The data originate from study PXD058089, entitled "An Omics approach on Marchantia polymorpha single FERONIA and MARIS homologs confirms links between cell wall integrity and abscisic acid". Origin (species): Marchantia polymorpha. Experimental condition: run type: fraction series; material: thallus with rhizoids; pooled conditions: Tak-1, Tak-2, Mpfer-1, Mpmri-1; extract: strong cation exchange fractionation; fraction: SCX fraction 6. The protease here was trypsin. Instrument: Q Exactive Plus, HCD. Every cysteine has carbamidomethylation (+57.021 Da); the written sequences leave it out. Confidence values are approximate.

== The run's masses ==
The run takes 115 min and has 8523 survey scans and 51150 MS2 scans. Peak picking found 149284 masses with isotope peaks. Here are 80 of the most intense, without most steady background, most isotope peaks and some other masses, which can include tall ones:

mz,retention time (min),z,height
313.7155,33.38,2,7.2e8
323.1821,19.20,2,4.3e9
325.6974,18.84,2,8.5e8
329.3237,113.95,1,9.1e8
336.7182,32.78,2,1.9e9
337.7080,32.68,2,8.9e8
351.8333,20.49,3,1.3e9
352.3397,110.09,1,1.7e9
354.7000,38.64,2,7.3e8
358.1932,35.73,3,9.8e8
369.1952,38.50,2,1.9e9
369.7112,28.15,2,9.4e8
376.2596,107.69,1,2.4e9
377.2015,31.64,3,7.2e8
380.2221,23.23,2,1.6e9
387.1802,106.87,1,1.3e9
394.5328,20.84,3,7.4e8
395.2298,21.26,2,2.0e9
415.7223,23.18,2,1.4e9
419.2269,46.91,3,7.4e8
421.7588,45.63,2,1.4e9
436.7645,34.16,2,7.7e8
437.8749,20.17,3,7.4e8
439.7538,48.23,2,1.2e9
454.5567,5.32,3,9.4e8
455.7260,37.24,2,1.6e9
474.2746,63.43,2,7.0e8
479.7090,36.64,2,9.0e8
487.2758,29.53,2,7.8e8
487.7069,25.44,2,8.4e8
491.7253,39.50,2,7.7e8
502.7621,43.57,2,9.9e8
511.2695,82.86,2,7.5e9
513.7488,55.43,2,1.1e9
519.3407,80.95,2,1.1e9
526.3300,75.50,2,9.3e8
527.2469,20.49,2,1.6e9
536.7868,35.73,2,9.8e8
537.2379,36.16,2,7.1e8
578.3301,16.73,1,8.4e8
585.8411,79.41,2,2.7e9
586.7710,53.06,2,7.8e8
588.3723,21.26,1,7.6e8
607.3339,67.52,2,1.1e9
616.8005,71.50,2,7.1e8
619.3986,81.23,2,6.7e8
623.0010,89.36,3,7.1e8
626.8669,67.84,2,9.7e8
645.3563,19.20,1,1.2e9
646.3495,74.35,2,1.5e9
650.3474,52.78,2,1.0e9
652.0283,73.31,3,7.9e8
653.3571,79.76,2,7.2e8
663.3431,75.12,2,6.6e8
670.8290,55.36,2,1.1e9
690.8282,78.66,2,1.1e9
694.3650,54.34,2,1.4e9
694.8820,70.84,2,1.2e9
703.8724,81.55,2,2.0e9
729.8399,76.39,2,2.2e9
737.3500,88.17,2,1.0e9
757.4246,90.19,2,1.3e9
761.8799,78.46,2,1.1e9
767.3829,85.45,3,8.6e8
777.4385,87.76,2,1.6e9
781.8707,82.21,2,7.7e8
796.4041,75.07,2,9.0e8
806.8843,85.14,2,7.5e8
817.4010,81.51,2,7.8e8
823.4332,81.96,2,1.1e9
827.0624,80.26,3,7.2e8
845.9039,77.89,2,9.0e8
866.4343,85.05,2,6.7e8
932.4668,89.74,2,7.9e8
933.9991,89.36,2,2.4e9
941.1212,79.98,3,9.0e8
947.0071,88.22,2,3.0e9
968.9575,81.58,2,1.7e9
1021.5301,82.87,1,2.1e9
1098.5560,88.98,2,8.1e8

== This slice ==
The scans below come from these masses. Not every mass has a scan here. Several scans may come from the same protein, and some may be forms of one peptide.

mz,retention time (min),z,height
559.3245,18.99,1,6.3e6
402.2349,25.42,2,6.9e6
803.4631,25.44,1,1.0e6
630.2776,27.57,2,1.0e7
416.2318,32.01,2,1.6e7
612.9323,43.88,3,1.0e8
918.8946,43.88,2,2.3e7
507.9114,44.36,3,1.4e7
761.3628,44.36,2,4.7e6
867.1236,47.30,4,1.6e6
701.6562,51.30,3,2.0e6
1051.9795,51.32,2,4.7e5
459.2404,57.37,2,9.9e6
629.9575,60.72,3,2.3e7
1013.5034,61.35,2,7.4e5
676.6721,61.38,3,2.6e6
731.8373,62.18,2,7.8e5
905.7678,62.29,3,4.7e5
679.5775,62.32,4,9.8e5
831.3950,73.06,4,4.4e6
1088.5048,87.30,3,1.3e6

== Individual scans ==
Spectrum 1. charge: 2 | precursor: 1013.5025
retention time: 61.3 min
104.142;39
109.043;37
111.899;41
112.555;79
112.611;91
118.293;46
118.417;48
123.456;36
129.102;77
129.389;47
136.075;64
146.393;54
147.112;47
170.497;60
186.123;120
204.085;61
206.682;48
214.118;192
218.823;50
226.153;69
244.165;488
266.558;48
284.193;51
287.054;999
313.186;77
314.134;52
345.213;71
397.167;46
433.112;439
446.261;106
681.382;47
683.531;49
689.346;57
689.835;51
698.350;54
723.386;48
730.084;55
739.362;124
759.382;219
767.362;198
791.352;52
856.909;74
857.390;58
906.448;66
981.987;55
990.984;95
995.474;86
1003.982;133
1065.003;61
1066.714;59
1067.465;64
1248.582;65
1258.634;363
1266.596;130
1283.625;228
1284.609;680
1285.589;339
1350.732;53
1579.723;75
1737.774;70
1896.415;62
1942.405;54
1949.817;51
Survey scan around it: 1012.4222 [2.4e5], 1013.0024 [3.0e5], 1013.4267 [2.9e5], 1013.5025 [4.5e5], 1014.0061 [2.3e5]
Best hit: NVVTTDHPMASLPTDTTPK with an M+1 precursor
Conf.: 0.99
Labelled peaks: 147.112 -> y1+, 244.165 -> y2+, 345.213 -> y3+, 446.261 -> y4+, 759.382 -> y7+, 1258.634 -> y12+, 698.350 -> y13++, 856.909 -> y16++, 906.448 -> y17++, 214.118 -> b2+, 313.186 -> b3+, 767.362 -> b7+, 1579.723 -> b15+, 129.102 -> y1-H2O+, 226.153 -> y2-H2O+, 689.346 -> y13-H2O++, 689.835 -> y13-NH3++, 186.123 -> a2+, 1003.982 -> prec-H2O++, 314.134 -> internal PTD

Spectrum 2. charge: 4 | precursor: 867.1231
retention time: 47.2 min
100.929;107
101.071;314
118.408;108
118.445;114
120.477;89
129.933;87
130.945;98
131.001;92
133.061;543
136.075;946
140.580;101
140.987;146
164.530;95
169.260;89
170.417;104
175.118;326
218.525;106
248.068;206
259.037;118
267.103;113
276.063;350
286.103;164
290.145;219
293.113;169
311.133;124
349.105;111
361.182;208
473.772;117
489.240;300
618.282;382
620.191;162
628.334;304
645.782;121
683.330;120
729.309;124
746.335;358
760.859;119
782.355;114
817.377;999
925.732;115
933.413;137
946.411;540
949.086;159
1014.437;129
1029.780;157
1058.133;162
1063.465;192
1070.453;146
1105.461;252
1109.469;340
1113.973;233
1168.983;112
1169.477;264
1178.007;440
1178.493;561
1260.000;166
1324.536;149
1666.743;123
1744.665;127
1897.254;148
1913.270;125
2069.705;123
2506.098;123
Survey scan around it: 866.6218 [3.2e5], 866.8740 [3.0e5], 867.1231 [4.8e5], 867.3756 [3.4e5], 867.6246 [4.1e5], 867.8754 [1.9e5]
Best hit: DCTNEALAENHAARPSGTEDSQ[Deamidated]YEAQEQADR with an M+1 precursor
Conf.: 0.55
Alternatives: DCTNEALAENHAARPSGTEDSQYEAQEQADR with an M+2 precursor (0.30)
Either deamidation, or the instrument picked a heavier isotope.
Labelled peaks for the first candidate: 175.118 -> y1+, 290.145 -> y2+, 361.182 -> y3+, 489.240 -> y4+, 618.282 -> y5+, 746.335 -> y6+, 817.377 -> y7+, 946.411 -> y8+, 1109.469 -> y9+, 949.086 -> y26+++, 276.063 -> b2+, 620.191 -> b5+, 1070.453 -> b20++, 1113.973 -> b21++, 1178.493 -> b22++, 1260.000 -> b23++, 1324.536 -> b24++, 729.309 -> y6-NH3+, 1105.461 -> b21-NH3++, 1169.477 -> b22-H2O++, 248.068 -> a2+, 293.113 -> internal Q[Deamidated]Y, 101.071 -> Q immonium, 136.075 -> Y immonium

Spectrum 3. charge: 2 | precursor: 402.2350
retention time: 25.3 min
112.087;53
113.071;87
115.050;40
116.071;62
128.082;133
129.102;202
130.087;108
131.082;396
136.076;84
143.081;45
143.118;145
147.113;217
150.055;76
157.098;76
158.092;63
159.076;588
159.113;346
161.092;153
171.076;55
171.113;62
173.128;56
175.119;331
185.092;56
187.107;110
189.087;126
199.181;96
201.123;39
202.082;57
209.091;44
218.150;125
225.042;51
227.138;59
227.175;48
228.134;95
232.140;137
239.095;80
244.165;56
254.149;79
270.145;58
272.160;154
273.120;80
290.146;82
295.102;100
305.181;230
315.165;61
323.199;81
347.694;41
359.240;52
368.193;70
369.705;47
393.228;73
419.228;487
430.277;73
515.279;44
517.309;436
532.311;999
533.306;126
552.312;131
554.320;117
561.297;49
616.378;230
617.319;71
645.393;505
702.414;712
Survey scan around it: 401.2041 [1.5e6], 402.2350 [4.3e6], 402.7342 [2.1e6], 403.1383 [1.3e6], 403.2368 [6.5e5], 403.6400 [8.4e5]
Best hit: TGLLNSAK
Conf.: 0.99
Labelled peaks: 147.113 -> y1+, 218.150 -> y2+, 305.181 -> y3+, 419.228 -> y4+, 532.311 -> y5+, 645.393 -> y6+, 323.199 -> y6++, 702.414 -> y7+, 159.076 -> b2+, 272.160 -> b3+, 129.102 -> y1-H2O+, 130.087 -> y1-NH3+, 201.123 -> y2-NH3+, 515.279 -> y5-NH3+, 254.149 -> b3-H2O+, 131.082 -> a2+, 244.165 -> a3+, 393.228 -> prec-H2O++, 143.118 -> internal GL-CO, 171.113 -> internal GL, 199.181 -> internal LL-CO, 202.082 -> internal NS, 227.175 -> internal LL, 228.134 -> internal LN, 273.120 -> internal NSA, 315.165 -> internal LNS

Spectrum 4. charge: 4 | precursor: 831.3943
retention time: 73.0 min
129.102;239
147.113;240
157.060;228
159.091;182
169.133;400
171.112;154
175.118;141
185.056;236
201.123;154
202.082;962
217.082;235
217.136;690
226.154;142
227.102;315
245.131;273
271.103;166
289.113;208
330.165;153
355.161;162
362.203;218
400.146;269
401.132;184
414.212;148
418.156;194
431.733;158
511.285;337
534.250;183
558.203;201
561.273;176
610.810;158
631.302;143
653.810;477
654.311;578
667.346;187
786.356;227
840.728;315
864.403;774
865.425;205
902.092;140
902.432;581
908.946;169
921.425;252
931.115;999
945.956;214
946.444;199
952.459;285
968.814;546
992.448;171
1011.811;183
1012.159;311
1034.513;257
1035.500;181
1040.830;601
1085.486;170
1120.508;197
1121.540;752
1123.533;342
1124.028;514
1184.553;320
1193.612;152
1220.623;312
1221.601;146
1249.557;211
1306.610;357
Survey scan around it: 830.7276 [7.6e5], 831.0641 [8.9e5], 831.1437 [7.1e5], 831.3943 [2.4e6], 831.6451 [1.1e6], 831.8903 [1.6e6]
Best hit: SNSELSLAADRAESPESEDLVSGDSLKGDSQK with an M+1 precursor
Conf.: 0.99
Labelled peaks: 147.113 -> y1+, 362.203 -> y3+, 534.250 -> y5+, 431.733 -> y8++, 1034.513 -> y10+, 1121.540 -> y11+, 561.273 -> y11++, 1220.623 -> y12+, 610.810 -> y12++, 667.346 -> y13++, 945.956 -> y18++, 840.728 -> y24+++, 864.403 -> y25+++, 902.092 -> y26+++, 931.115 -> y27+++, 968.814 -> y28+++, 1011.811 -> y29+++, 1040.830 -> y30+++, 202.082 -> b2+, 289.113 -> b3+, 418.156 -> b4+, 129.102 -> y1-H2O+, 185.056 -> b2-NH3+, 271.103 -> b3-H2O+, 400.146 -> b4-H2O+, 401.132 -> b4-NH3+, 201.123 -> internal LS, 217.082 -> internal SE, 227.102 -> internal PE, 330.165 -> internal SEL, 558.203 -> internal PESED, 902.432 -> y26+++ isotope

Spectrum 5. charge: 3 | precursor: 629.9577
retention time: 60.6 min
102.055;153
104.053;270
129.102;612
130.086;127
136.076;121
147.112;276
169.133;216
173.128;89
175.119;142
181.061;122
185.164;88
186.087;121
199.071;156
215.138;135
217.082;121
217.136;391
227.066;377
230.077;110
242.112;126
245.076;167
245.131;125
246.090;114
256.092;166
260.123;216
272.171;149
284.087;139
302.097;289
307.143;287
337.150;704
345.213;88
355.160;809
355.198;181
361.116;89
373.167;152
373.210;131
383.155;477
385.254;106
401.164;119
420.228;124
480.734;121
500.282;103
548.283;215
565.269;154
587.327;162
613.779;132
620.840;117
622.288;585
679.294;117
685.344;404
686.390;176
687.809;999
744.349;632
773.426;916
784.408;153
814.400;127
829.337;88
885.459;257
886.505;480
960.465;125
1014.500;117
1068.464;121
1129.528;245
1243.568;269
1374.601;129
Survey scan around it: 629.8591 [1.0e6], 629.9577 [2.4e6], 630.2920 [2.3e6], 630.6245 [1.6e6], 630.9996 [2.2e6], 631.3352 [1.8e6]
Best hit: EDGVIMNDETVHQLCK
Conf.: 0.99
Labelled peaks: 147.112 -> y1+, 307.143 -> y2+, 420.228 -> y3+, 548.283 -> y4+, 685.344 -> y5+, 784.408 -> y6+, 885.459 -> y7+, 1014.500 -> y8+, 1129.528 -> y9+, 565.269 -> y9++, 1243.568 -> y10+, 622.288 -> y10++, 1374.601 -> y11+, 687.809 -> y11++, 744.349 -> y12++, 245.076 -> b2+, 302.097 -> b3+, 401.164 -> b4+, 129.102 -> y1-H2O+, 130.086 -> y1-NH3+, 613.779 -> y10-NH3++, 679.294 -> y11-NH3++, 227.066 -> b2-H2O+, 284.087 -> b3-H2O+, 383.155 -> b4-H2O+, 102.055 -> a1+, 217.082 -> a2+, 217.136 -> internal IM-CO, 230.077 -> internal ND, 245.131 -> internal IM, 246.090 -> internal MN, 361.116 -> internal MND, 104.053 -> M immonium

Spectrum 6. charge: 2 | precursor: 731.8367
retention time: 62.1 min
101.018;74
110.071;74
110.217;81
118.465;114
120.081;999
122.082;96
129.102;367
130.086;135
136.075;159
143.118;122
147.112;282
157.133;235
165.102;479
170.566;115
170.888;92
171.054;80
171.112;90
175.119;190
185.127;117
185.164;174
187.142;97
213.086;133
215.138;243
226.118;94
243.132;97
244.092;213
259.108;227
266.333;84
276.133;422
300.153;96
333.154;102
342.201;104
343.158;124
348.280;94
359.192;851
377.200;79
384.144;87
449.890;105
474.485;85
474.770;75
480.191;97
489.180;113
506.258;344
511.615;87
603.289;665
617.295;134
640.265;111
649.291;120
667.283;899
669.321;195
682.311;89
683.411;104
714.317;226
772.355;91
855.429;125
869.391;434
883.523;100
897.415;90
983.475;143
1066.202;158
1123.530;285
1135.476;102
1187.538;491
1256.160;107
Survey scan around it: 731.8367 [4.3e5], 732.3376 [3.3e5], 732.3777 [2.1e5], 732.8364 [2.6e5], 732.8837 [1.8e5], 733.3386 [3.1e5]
Best hit: FQGM[Oxidation]QSVYFPDK
Conf.: 0.99
Labelled peaks: 147.112 -> y1+, 359.192 -> y3+, 506.258 -> y4+, 669.321 -> y5+, 855.429 -> y7+, 983.475 -> y8+, 1187.538 -> y10+, 276.133 -> b2+, 333.154 -> b3+, 480.191 -> b4+, 129.102 -> y1-H2O+, 130.086 -> y1-NH3+, 649.291 -> y11-H2O++, 259.108 -> b2-NH3+, 120.081 -> F immonium, 136.075 -> Y immonium

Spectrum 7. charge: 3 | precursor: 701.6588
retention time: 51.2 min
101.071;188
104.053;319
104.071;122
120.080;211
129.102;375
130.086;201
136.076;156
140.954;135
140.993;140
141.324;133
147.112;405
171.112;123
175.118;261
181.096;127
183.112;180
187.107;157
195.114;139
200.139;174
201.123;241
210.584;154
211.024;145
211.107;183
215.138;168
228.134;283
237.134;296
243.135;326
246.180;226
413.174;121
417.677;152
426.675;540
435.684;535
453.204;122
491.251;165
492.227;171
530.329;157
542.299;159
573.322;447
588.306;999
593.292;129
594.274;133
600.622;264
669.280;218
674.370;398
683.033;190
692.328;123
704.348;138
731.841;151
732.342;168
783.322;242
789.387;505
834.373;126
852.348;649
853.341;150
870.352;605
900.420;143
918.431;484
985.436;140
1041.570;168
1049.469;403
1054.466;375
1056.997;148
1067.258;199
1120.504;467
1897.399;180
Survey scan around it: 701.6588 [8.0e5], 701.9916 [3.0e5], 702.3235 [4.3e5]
Best hit: HVSESENSLAMEDTPTEVK
Conf.: 0.99
Labelled peaks: 147.112 -> y1+, 246.180 -> y2+, 573.322 -> y5+, 674.370 -> y6+, 789.387 -> y7+, 918.431 -> y8+, 1049.469 -> y9+, 1120.504 -> y10+, 237.134 -> b2+, 453.204 -> b4+, 669.280 -> b6+, 783.322 -> b7+, 870.352 -> b8+, 435.684 -> b8++, 492.227 -> b9++, 1054.466 -> b10+, 129.102 -> y1-H2O+, 130.086 -> y1-NH3+, 900.420 -> y8-H2O+, 852.348 -> b8-H2O+, 853.341 -> b8-NH3+, 426.675 -> b8-H2O++, 183.112 -> internal SL-H2O, 187.107 -> internal VS, 201.123 -> internal SL, 104.053 -> M immonium

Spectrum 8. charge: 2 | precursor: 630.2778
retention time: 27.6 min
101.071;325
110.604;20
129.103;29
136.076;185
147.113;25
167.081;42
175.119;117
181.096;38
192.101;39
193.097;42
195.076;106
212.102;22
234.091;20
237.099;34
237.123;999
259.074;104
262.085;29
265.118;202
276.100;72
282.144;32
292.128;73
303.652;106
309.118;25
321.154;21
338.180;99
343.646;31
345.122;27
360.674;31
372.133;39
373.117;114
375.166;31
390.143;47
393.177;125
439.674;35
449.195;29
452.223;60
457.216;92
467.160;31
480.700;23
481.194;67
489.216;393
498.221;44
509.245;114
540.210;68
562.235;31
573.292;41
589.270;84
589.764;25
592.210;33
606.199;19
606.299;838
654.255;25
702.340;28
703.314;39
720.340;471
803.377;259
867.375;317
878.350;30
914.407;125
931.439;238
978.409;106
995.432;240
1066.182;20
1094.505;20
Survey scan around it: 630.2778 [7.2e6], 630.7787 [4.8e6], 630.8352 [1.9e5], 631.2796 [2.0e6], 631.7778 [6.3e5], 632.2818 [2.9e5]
Best hit: TYQM[Oxidation]NPGNYR
Conf.: 0.99
Labelled peaks: 175.119 -> y1+, 338.180 -> y2+, 452.223 -> y3+, 509.245 -> y4+, 606.299 -> y5+, 303.652 -> y5++, 720.340 -> y6+, 360.674 -> y6++, 867.375 -> y7+, 995.432 -> y8+, 498.221 -> y8++, 265.118 -> b2+, 393.177 -> b3+, 540.210 -> b4+, 654.255 -> b5+, 321.154 -> y2-NH3+, 589.270 -> y5-NH3+, 703.314 -> y6-NH3+, 803.377 -> y7-CH4SO+, 931.439 -> y8-CH4SO+, 978.409 -> y8-NH3+, 1094.505 -> y9-CH4SO+, 375.166 -> b3-H2O+, 237.123 -> a2+, 212.102 -> internal NP, 234.091 -> internal M[Oxidation]N-CO, 262.085 -> internal M[Oxidation]N, 276.100 -> internal QM[Oxidation], 292.128 -> internal YQ, 390.143 -> internal QM[Oxidation]N, 101.071 -> Q immonium, 136.076 -> Y immonium

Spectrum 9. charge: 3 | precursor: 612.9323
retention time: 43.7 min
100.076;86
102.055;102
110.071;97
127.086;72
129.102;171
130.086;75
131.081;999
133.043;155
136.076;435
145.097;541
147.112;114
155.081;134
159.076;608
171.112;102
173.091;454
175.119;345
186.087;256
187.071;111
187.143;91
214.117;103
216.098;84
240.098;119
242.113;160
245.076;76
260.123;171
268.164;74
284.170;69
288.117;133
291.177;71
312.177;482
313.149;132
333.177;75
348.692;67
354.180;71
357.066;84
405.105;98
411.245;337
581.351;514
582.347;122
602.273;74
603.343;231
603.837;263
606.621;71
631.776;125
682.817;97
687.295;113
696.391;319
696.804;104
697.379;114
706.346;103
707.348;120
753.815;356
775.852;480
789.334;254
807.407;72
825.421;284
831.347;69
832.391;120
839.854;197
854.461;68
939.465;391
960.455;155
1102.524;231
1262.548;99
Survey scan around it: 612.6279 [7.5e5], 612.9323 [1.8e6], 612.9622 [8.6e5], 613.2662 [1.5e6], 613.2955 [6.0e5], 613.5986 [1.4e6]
Best hit: SATADECYNEDGLVHR
Conf.: 0.99
Labelled peaks: 175.119 -> y1+, 312.177 -> y2+, 411.245 -> y3+, 581.351 -> y5+, 291.177 -> y5++, 348.692 -> y6++, 825.421 -> y7+, 939.465 -> y8+, 1102.524 -> y9+, 1262.548 -> y10+, 631.776 -> y10++, 753.815 -> y12++, 789.334 -> y13++, 839.854 -> y14++, 159.076 -> b2+, 260.123 -> b3+, 807.407 -> y7-H2O+, 687.295 -> y11-H2O++, 831.347 -> y14-NH3++, 242.113 -> b3-H2O+, 313.149 -> b4-H2O+, 131.081 -> a2+, 145.097 -> internal AT-CO, 155.081 -> internal AT-H2O, 171.112 -> internal GL, 173.091 -> internal AT, 187.071 -> internal AD, 245.076 -> internal DE, 288.117 -> internal TAD, 405.105 -> internal DEC, 102.055 -> E immonium, 110.071 -> H immonium, 133.043 -> C(cam) immonium, 136.076 -> Y immonium

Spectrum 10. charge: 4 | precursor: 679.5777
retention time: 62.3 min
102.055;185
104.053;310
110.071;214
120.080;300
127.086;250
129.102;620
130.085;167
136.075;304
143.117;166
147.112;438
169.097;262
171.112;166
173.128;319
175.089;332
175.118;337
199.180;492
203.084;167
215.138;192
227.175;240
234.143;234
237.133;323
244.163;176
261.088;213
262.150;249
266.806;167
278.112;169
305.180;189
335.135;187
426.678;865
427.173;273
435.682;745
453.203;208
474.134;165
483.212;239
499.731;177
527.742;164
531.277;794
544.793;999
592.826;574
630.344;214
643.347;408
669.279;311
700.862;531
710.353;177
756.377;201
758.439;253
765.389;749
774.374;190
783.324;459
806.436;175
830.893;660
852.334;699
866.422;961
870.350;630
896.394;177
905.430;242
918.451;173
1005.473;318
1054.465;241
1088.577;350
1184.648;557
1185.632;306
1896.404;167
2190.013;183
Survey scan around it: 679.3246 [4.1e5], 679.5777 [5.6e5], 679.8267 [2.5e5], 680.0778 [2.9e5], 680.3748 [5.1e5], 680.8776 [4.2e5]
Best hit: HVSESENSLAMEDTPTEVKVPEASK with an M+1 precursor
Conf.: 0.99
Labelled peaks: 147.112 -> y1+, 234.143 -> y2+, 305.180 -> y3+, 531.277 -> y5+, 630.344 -> y6+, 758.439 -> y7+, 1184.648 -> y11+, 592.826 -> y11++, 643.347 -> y12++, 700.862 -> y13++, 765.389 -> y14++, 830.893 -> y15++, 866.422 -> y16++, 237.133 -> b2+, 453.203 -> b4+, 669.279 -> b6+, 783.324 -> b7+, 870.350 -> b8+, 435.682 -> b8++, 1054.465 -> b10+, 527.742 -> b10++, 129.102 -> y1-H2O+, 130.085 -> y1-NH3+, 756.377 -> y14-H2O++, 852.334 -> b8-H2O+, 426.678 -> b8-H2O++, 427.173 -> b8-NH3++, 483.212 -> b9-H2O++, 905.430 -> prec+++, 175.089 -> internal AM-CO, 203.084 -> internal AM, 261.088 -> internal ME, 102.055 -> E immonium, 104.053 -> M immonium, 110.071 -> H immonium

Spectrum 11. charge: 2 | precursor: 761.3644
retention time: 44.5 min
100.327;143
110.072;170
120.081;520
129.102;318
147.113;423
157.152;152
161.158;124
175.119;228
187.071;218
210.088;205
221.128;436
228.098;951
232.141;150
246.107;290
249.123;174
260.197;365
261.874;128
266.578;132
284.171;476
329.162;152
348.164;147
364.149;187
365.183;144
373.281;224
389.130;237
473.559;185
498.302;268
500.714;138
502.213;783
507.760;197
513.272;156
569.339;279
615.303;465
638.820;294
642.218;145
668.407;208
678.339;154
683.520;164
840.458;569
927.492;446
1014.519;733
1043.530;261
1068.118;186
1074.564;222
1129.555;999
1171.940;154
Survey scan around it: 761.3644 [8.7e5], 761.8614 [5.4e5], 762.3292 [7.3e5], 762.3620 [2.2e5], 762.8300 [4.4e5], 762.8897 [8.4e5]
Best hit: GSTFDSSGDVATLHK
Conf.: 0.99
Labelled peaks: 147.113 -> y1+, 284.171 -> y2+, 498.302 -> y4+, 569.339 -> y5+, 668.407 -> y6+, 840.458 -> y8+, 927.492 -> y9+, 1014.519 -> y10+, 507.760 -> y10++, 1129.555 -> y11+, 638.820 -> y12++, 246.107 -> b3+, 129.102 -> y1-H2O+, 228.098 -> b3-H2O+, 221.128 -> internal TF-CO, 249.123 -> internal TF, 364.149 -> internal TFD, 110.072 -> H immonium, 120.081 -> F immonium

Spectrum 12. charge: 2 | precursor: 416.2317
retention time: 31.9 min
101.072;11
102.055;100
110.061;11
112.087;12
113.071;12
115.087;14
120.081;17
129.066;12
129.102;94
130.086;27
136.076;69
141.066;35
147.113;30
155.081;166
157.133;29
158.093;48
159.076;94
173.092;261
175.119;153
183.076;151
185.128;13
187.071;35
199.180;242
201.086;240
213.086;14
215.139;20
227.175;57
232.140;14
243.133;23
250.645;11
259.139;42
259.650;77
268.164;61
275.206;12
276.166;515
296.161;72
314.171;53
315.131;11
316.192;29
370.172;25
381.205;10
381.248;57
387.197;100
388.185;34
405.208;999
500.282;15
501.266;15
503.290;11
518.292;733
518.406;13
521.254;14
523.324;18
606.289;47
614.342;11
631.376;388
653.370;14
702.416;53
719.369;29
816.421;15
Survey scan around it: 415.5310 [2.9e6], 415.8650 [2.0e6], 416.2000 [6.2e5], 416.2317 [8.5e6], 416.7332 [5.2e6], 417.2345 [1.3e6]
Best hit: EALIETR
Conf.: 0.65
Alternatives: EALLETR (0.35)
The I/L forms fit the peaks equally well.
Labelled peaks for the first candidate: 175.119 -> y1+, 276.166 -> y2+, 405.208 -> y3+, 518.292 -> y4+, 259.650 -> y4++, 631.376 -> y5+, 316.192 -> y5++, 702.416 -> y6+, 201.086 -> b2+, 314.171 -> b3+, 158.093 -> y1-NH3+, 259.139 -> y2-NH3+, 387.197 -> y3-H2O+, 388.185 -> y3-NH3+, 500.282 -> y4-H2O+, 501.266 -> y4-NH3+, 250.645 -> y4-H2O++, 183.076 -> b2-H2O+, 296.161 -> b3-H2O+, 102.055 -> a1+, 173.092 -> a2+, 157.133 -> internal AL-CO, 185.128 -> internal AL, 199.180 -> internal LI-CO, 215.139 -> internal IE-CO, 227.175 -> internal LI, 243.133 -> internal IE, 112.087 -> R-NH3 immonium

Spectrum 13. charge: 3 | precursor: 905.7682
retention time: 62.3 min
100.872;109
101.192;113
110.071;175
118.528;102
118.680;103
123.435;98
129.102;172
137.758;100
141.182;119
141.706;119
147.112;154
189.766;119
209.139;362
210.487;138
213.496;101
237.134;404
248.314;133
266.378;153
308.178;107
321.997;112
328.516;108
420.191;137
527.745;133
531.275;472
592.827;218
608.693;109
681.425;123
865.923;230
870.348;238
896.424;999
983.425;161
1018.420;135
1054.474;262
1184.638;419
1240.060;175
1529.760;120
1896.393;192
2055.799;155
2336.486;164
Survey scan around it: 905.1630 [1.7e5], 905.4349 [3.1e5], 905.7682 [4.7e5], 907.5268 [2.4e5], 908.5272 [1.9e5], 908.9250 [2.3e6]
Best hit: HVSESENSLAMEDTPTEVKVPEASK with an M+1 precursor
Conf.: 0.90
Labelled peaks: 147.112 -> y1+, 531.275 -> y5+, 1184.638 -> y11+, 592.827 -> y11++, 1529.760 -> y14+, 237.134 -> b2+, 870.348 -> b8+, 983.425 -> b9+, 1054.474 -> b10+, 527.745 -> b10++, 129.102 -> y1-H2O+, 209.139 -> a2+, 110.071 -> H immonium

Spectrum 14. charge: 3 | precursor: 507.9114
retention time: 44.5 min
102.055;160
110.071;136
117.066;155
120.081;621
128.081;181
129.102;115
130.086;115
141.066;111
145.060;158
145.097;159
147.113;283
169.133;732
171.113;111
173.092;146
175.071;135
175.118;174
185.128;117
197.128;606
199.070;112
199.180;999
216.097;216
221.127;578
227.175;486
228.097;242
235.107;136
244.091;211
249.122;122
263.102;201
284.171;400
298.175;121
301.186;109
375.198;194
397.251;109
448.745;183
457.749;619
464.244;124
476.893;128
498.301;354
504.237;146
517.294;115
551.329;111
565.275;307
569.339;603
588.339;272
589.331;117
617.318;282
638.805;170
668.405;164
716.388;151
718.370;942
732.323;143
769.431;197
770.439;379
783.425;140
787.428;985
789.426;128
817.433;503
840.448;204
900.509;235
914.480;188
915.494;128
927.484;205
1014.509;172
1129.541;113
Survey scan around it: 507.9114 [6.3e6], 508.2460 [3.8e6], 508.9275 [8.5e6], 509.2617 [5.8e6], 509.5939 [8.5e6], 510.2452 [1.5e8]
The same neutral mass as scan 11, at another charge and at about the same time. Recurring here: scan 11's y4+, y5+, y6+, y8+, y9+, y10+, y11+ and y12++.
Best hit: GSTFDSSGDVATLHK
Conf.: 0.99
Labelled peaks: 147.113 -> y1+, 284.171 -> y2+, 397.251 -> y3+, 498.301 -> y4+, 569.339 -> y5+, 668.405 -> y6+, 783.425 -> y7+, 840.448 -> y8+, 927.484 -> y9+, 464.244 -> y9++, 1014.509 -> y10+, 1129.541 -> y11+, 565.275 -> y11++, 638.805 -> y12++, 145.060 -> b2+, 129.102 -> y1-H2O+, 130.086 -> y1-NH3+, 551.329 -> y5-H2O+, 228.097 -> b3-H2O+, 117.066 -> a2+, 110.071 -> H immonium, 120.081 -> F immonium

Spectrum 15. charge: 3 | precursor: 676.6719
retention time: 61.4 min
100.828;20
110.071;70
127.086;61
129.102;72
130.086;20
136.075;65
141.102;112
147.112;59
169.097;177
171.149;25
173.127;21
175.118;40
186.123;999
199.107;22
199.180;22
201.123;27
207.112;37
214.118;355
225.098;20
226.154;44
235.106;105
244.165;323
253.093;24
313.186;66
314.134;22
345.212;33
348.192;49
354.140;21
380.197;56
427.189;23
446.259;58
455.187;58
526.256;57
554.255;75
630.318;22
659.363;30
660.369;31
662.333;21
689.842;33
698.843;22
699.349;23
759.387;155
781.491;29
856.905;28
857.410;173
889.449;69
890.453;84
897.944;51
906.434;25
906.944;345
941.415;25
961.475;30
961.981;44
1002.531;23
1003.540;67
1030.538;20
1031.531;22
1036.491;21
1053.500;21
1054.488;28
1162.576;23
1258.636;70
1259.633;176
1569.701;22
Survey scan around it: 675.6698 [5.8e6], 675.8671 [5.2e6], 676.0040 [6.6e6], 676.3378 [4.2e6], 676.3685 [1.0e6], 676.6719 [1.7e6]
Best hit: NVVTTDHPMASLPTDTTPK with an M+3 precursor
Conf.: 0.99
Labelled peaks: 147.112 -> y1+, 244.165 -> y2+, 345.212 -> y3+, 446.259 -> y4+, 662.333 -> y6+, 759.387 -> y7+, 380.197 -> y7++, 1030.538 -> y10+, 1258.636 -> y12+, 856.905 -> y16++, 214.118 -> b2+, 313.186 -> b3+, 129.102 -> y1-H2O+, 130.086 -> y1-NH3+, 226.154 -> y2-H2O+, 689.842 -> y13-NH3++, 186.123 -> a2+, 173.127 -> internal VT-CO, 199.107 -> internal PT, 201.123 -> internal VT, 225.098 -> internal DH-CO, 253.093 -> internal DH, 314.134 -> internal PTD, 354.140 -> internal TDH, 455.187 -> internal TTDH, 110.071 -> H immonium, 857.410 -> y16++ isotope, 1259.633 -> y12+ isotope

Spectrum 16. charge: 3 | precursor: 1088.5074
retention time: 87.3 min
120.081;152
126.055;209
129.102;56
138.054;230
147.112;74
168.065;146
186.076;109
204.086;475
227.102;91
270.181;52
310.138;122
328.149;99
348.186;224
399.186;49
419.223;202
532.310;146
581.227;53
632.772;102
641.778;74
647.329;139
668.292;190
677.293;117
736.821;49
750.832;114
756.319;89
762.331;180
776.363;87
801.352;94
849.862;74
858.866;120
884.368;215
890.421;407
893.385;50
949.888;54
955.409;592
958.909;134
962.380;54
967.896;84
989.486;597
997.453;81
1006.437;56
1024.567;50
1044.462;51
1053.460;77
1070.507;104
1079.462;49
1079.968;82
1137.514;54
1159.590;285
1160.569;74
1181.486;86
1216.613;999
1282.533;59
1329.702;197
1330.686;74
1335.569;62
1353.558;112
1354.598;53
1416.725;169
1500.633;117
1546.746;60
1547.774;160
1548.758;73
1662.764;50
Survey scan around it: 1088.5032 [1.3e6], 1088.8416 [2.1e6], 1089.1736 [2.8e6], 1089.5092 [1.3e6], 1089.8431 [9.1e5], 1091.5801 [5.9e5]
Best hit: STSVHDEQAPETAFTDMSLGAVVNEDLAGGSK
Conf.: 0.99
Labelled peaks: 147.112 -> y1+, 348.186 -> y4+, 419.223 -> y5+, 532.310 -> y6+, 647.329 -> y7+, 890.421 -> y9+, 989.486 -> y10+, 1159.590 -> y12+, 1216.613 -> y13+, 1329.702 -> y14+, 1416.725 -> y15+, 1547.774 -> y16+, 756.319 -> b7+, 884.368 -> b8+, 955.409 -> b9+, 1181.486 -> b11+, 1282.533 -> b12+, 641.778 -> b12++, 677.293 -> b13++, 1500.633 -> b14+, 750.832 -> b14++, 801.352 -> b15++, 858.866 -> b16++, 967.896 -> b18++, 129.102 -> y1-H2O+, 632.772 -> b12-H2O++, 1335.569 -> b13-H2O+, 668.292 -> b13-H2O++, 849.862 -> b16-H2O++, 958.909 -> b18-H2O++, 1079.462 -> b21-H2O++, 1079.968 -> b21-NH3++, 227.102 -> internal PE, 270.181 -> internal AVV, 310.138 -> internal PET-H2O, 328.149 -> internal PET, 399.186 -> internal APET, 120.081 -> F immonium

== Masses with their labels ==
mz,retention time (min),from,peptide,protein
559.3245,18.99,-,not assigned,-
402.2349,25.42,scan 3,TGLLNSAK,Uncharacterized protein (A0AAF6AK76)
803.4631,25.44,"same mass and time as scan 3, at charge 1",TGLLNSAK,Uncharacterized protein (A0AAF6AK76)
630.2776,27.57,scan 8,TYQM[Oxidation]NPGNYR,Delta-aminolevulinic acid dehydratase (A0A176W9Z2)
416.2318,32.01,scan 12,EALIETR (I or L uncertain),Delta-aminolevulinic acid dehydratase (A0A176W9Z2)
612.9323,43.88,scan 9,SATADECYNEDGLVHR,Delta-aminolevulinic acid dehydratase (A0A176W9Z2)
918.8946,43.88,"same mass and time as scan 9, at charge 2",SATADECYNEDGLVHR,Delta-aminolevulinic acid dehydratase (A0A176W9Z2)
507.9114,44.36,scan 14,GSTFDSSGDVATLHK,Uncharacterized protein (A0AAF6AK76)
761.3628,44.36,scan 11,GSTFDSSGDVATLHK,Uncharacterized protein (A0AAF6AK76)
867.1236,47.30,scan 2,DCTNEALAENHAARPSGTEDSQ[Deamidated]YEAQEQADR with an M+1 precursor (uncertain),Uncharacterized protein (A0AAF6AK76)
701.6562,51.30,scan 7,HVSESENSLAMEDTPTEVK,Uncharacterized protein (A0AAF6AK76)
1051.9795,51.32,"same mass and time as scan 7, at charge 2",HVSESENSLAMEDTPTEVK,Uncharacterized protein (A0AAF6AK76)
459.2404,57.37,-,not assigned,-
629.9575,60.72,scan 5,EDGVIMNDETVHQLCK,Delta-aminolevulinic acid dehydratase (A0A176W9Z2)
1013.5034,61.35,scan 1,NVVTTDHPMASLPTDTTPK with an M+1 precursor,Uncharacterized protein (A0AAF6AK76)
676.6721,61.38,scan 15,NVVTTDHPMASLPTDTTPK with an M+3 precursor,Uncharacterized protein (A0AAF6AK76)
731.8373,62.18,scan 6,FQGM[Oxidation]QSVYFPDK,Uncharacterized protein (A0AAF6AK76)
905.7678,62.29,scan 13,HVSESENSLAMEDTPTEVKVPEASK with an M+1 precursor,Uncharacterized protein (A0AAF6AK76)
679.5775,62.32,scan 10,HVSESENSLAMEDTPTEVKVPEASK with an M+1 precursor,Uncharacterized protein (A0AAF6AK76)
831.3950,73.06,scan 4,SNSELSLAADRAESPESEDLVSGDSLKGDSQK with an M+1 precursor,Uncharacterized protein (A0AAF6AK76)
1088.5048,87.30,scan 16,STSVHDEQAPETAFTDMSLGAVVNEDLAGGSK,Uncharacterized protein (A0AAF6AK76)

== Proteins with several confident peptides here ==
- Scans 1, 2, 3, 4, 6, 7, 10, 11, 13, 14, 15 and 16: 9 peptides of Uncharacterized protein (Mp_1g01130, A0AAF6AK76). These scans cover residues 334-364, 831-838, 1006-1037, 1069-1100, 1145-1169, 1268-1286, 1296-1307 and 1348-1362 of its 1532 residues.
- Scans 5, 8, 9 and 12: 4 peptides of Delta-aminolevulinic acid dehydratase (AXG93_2960s1030, A0A176W9Z2). These scans cover residues 206-221, 255-270 and 340-356 of its 447 residues.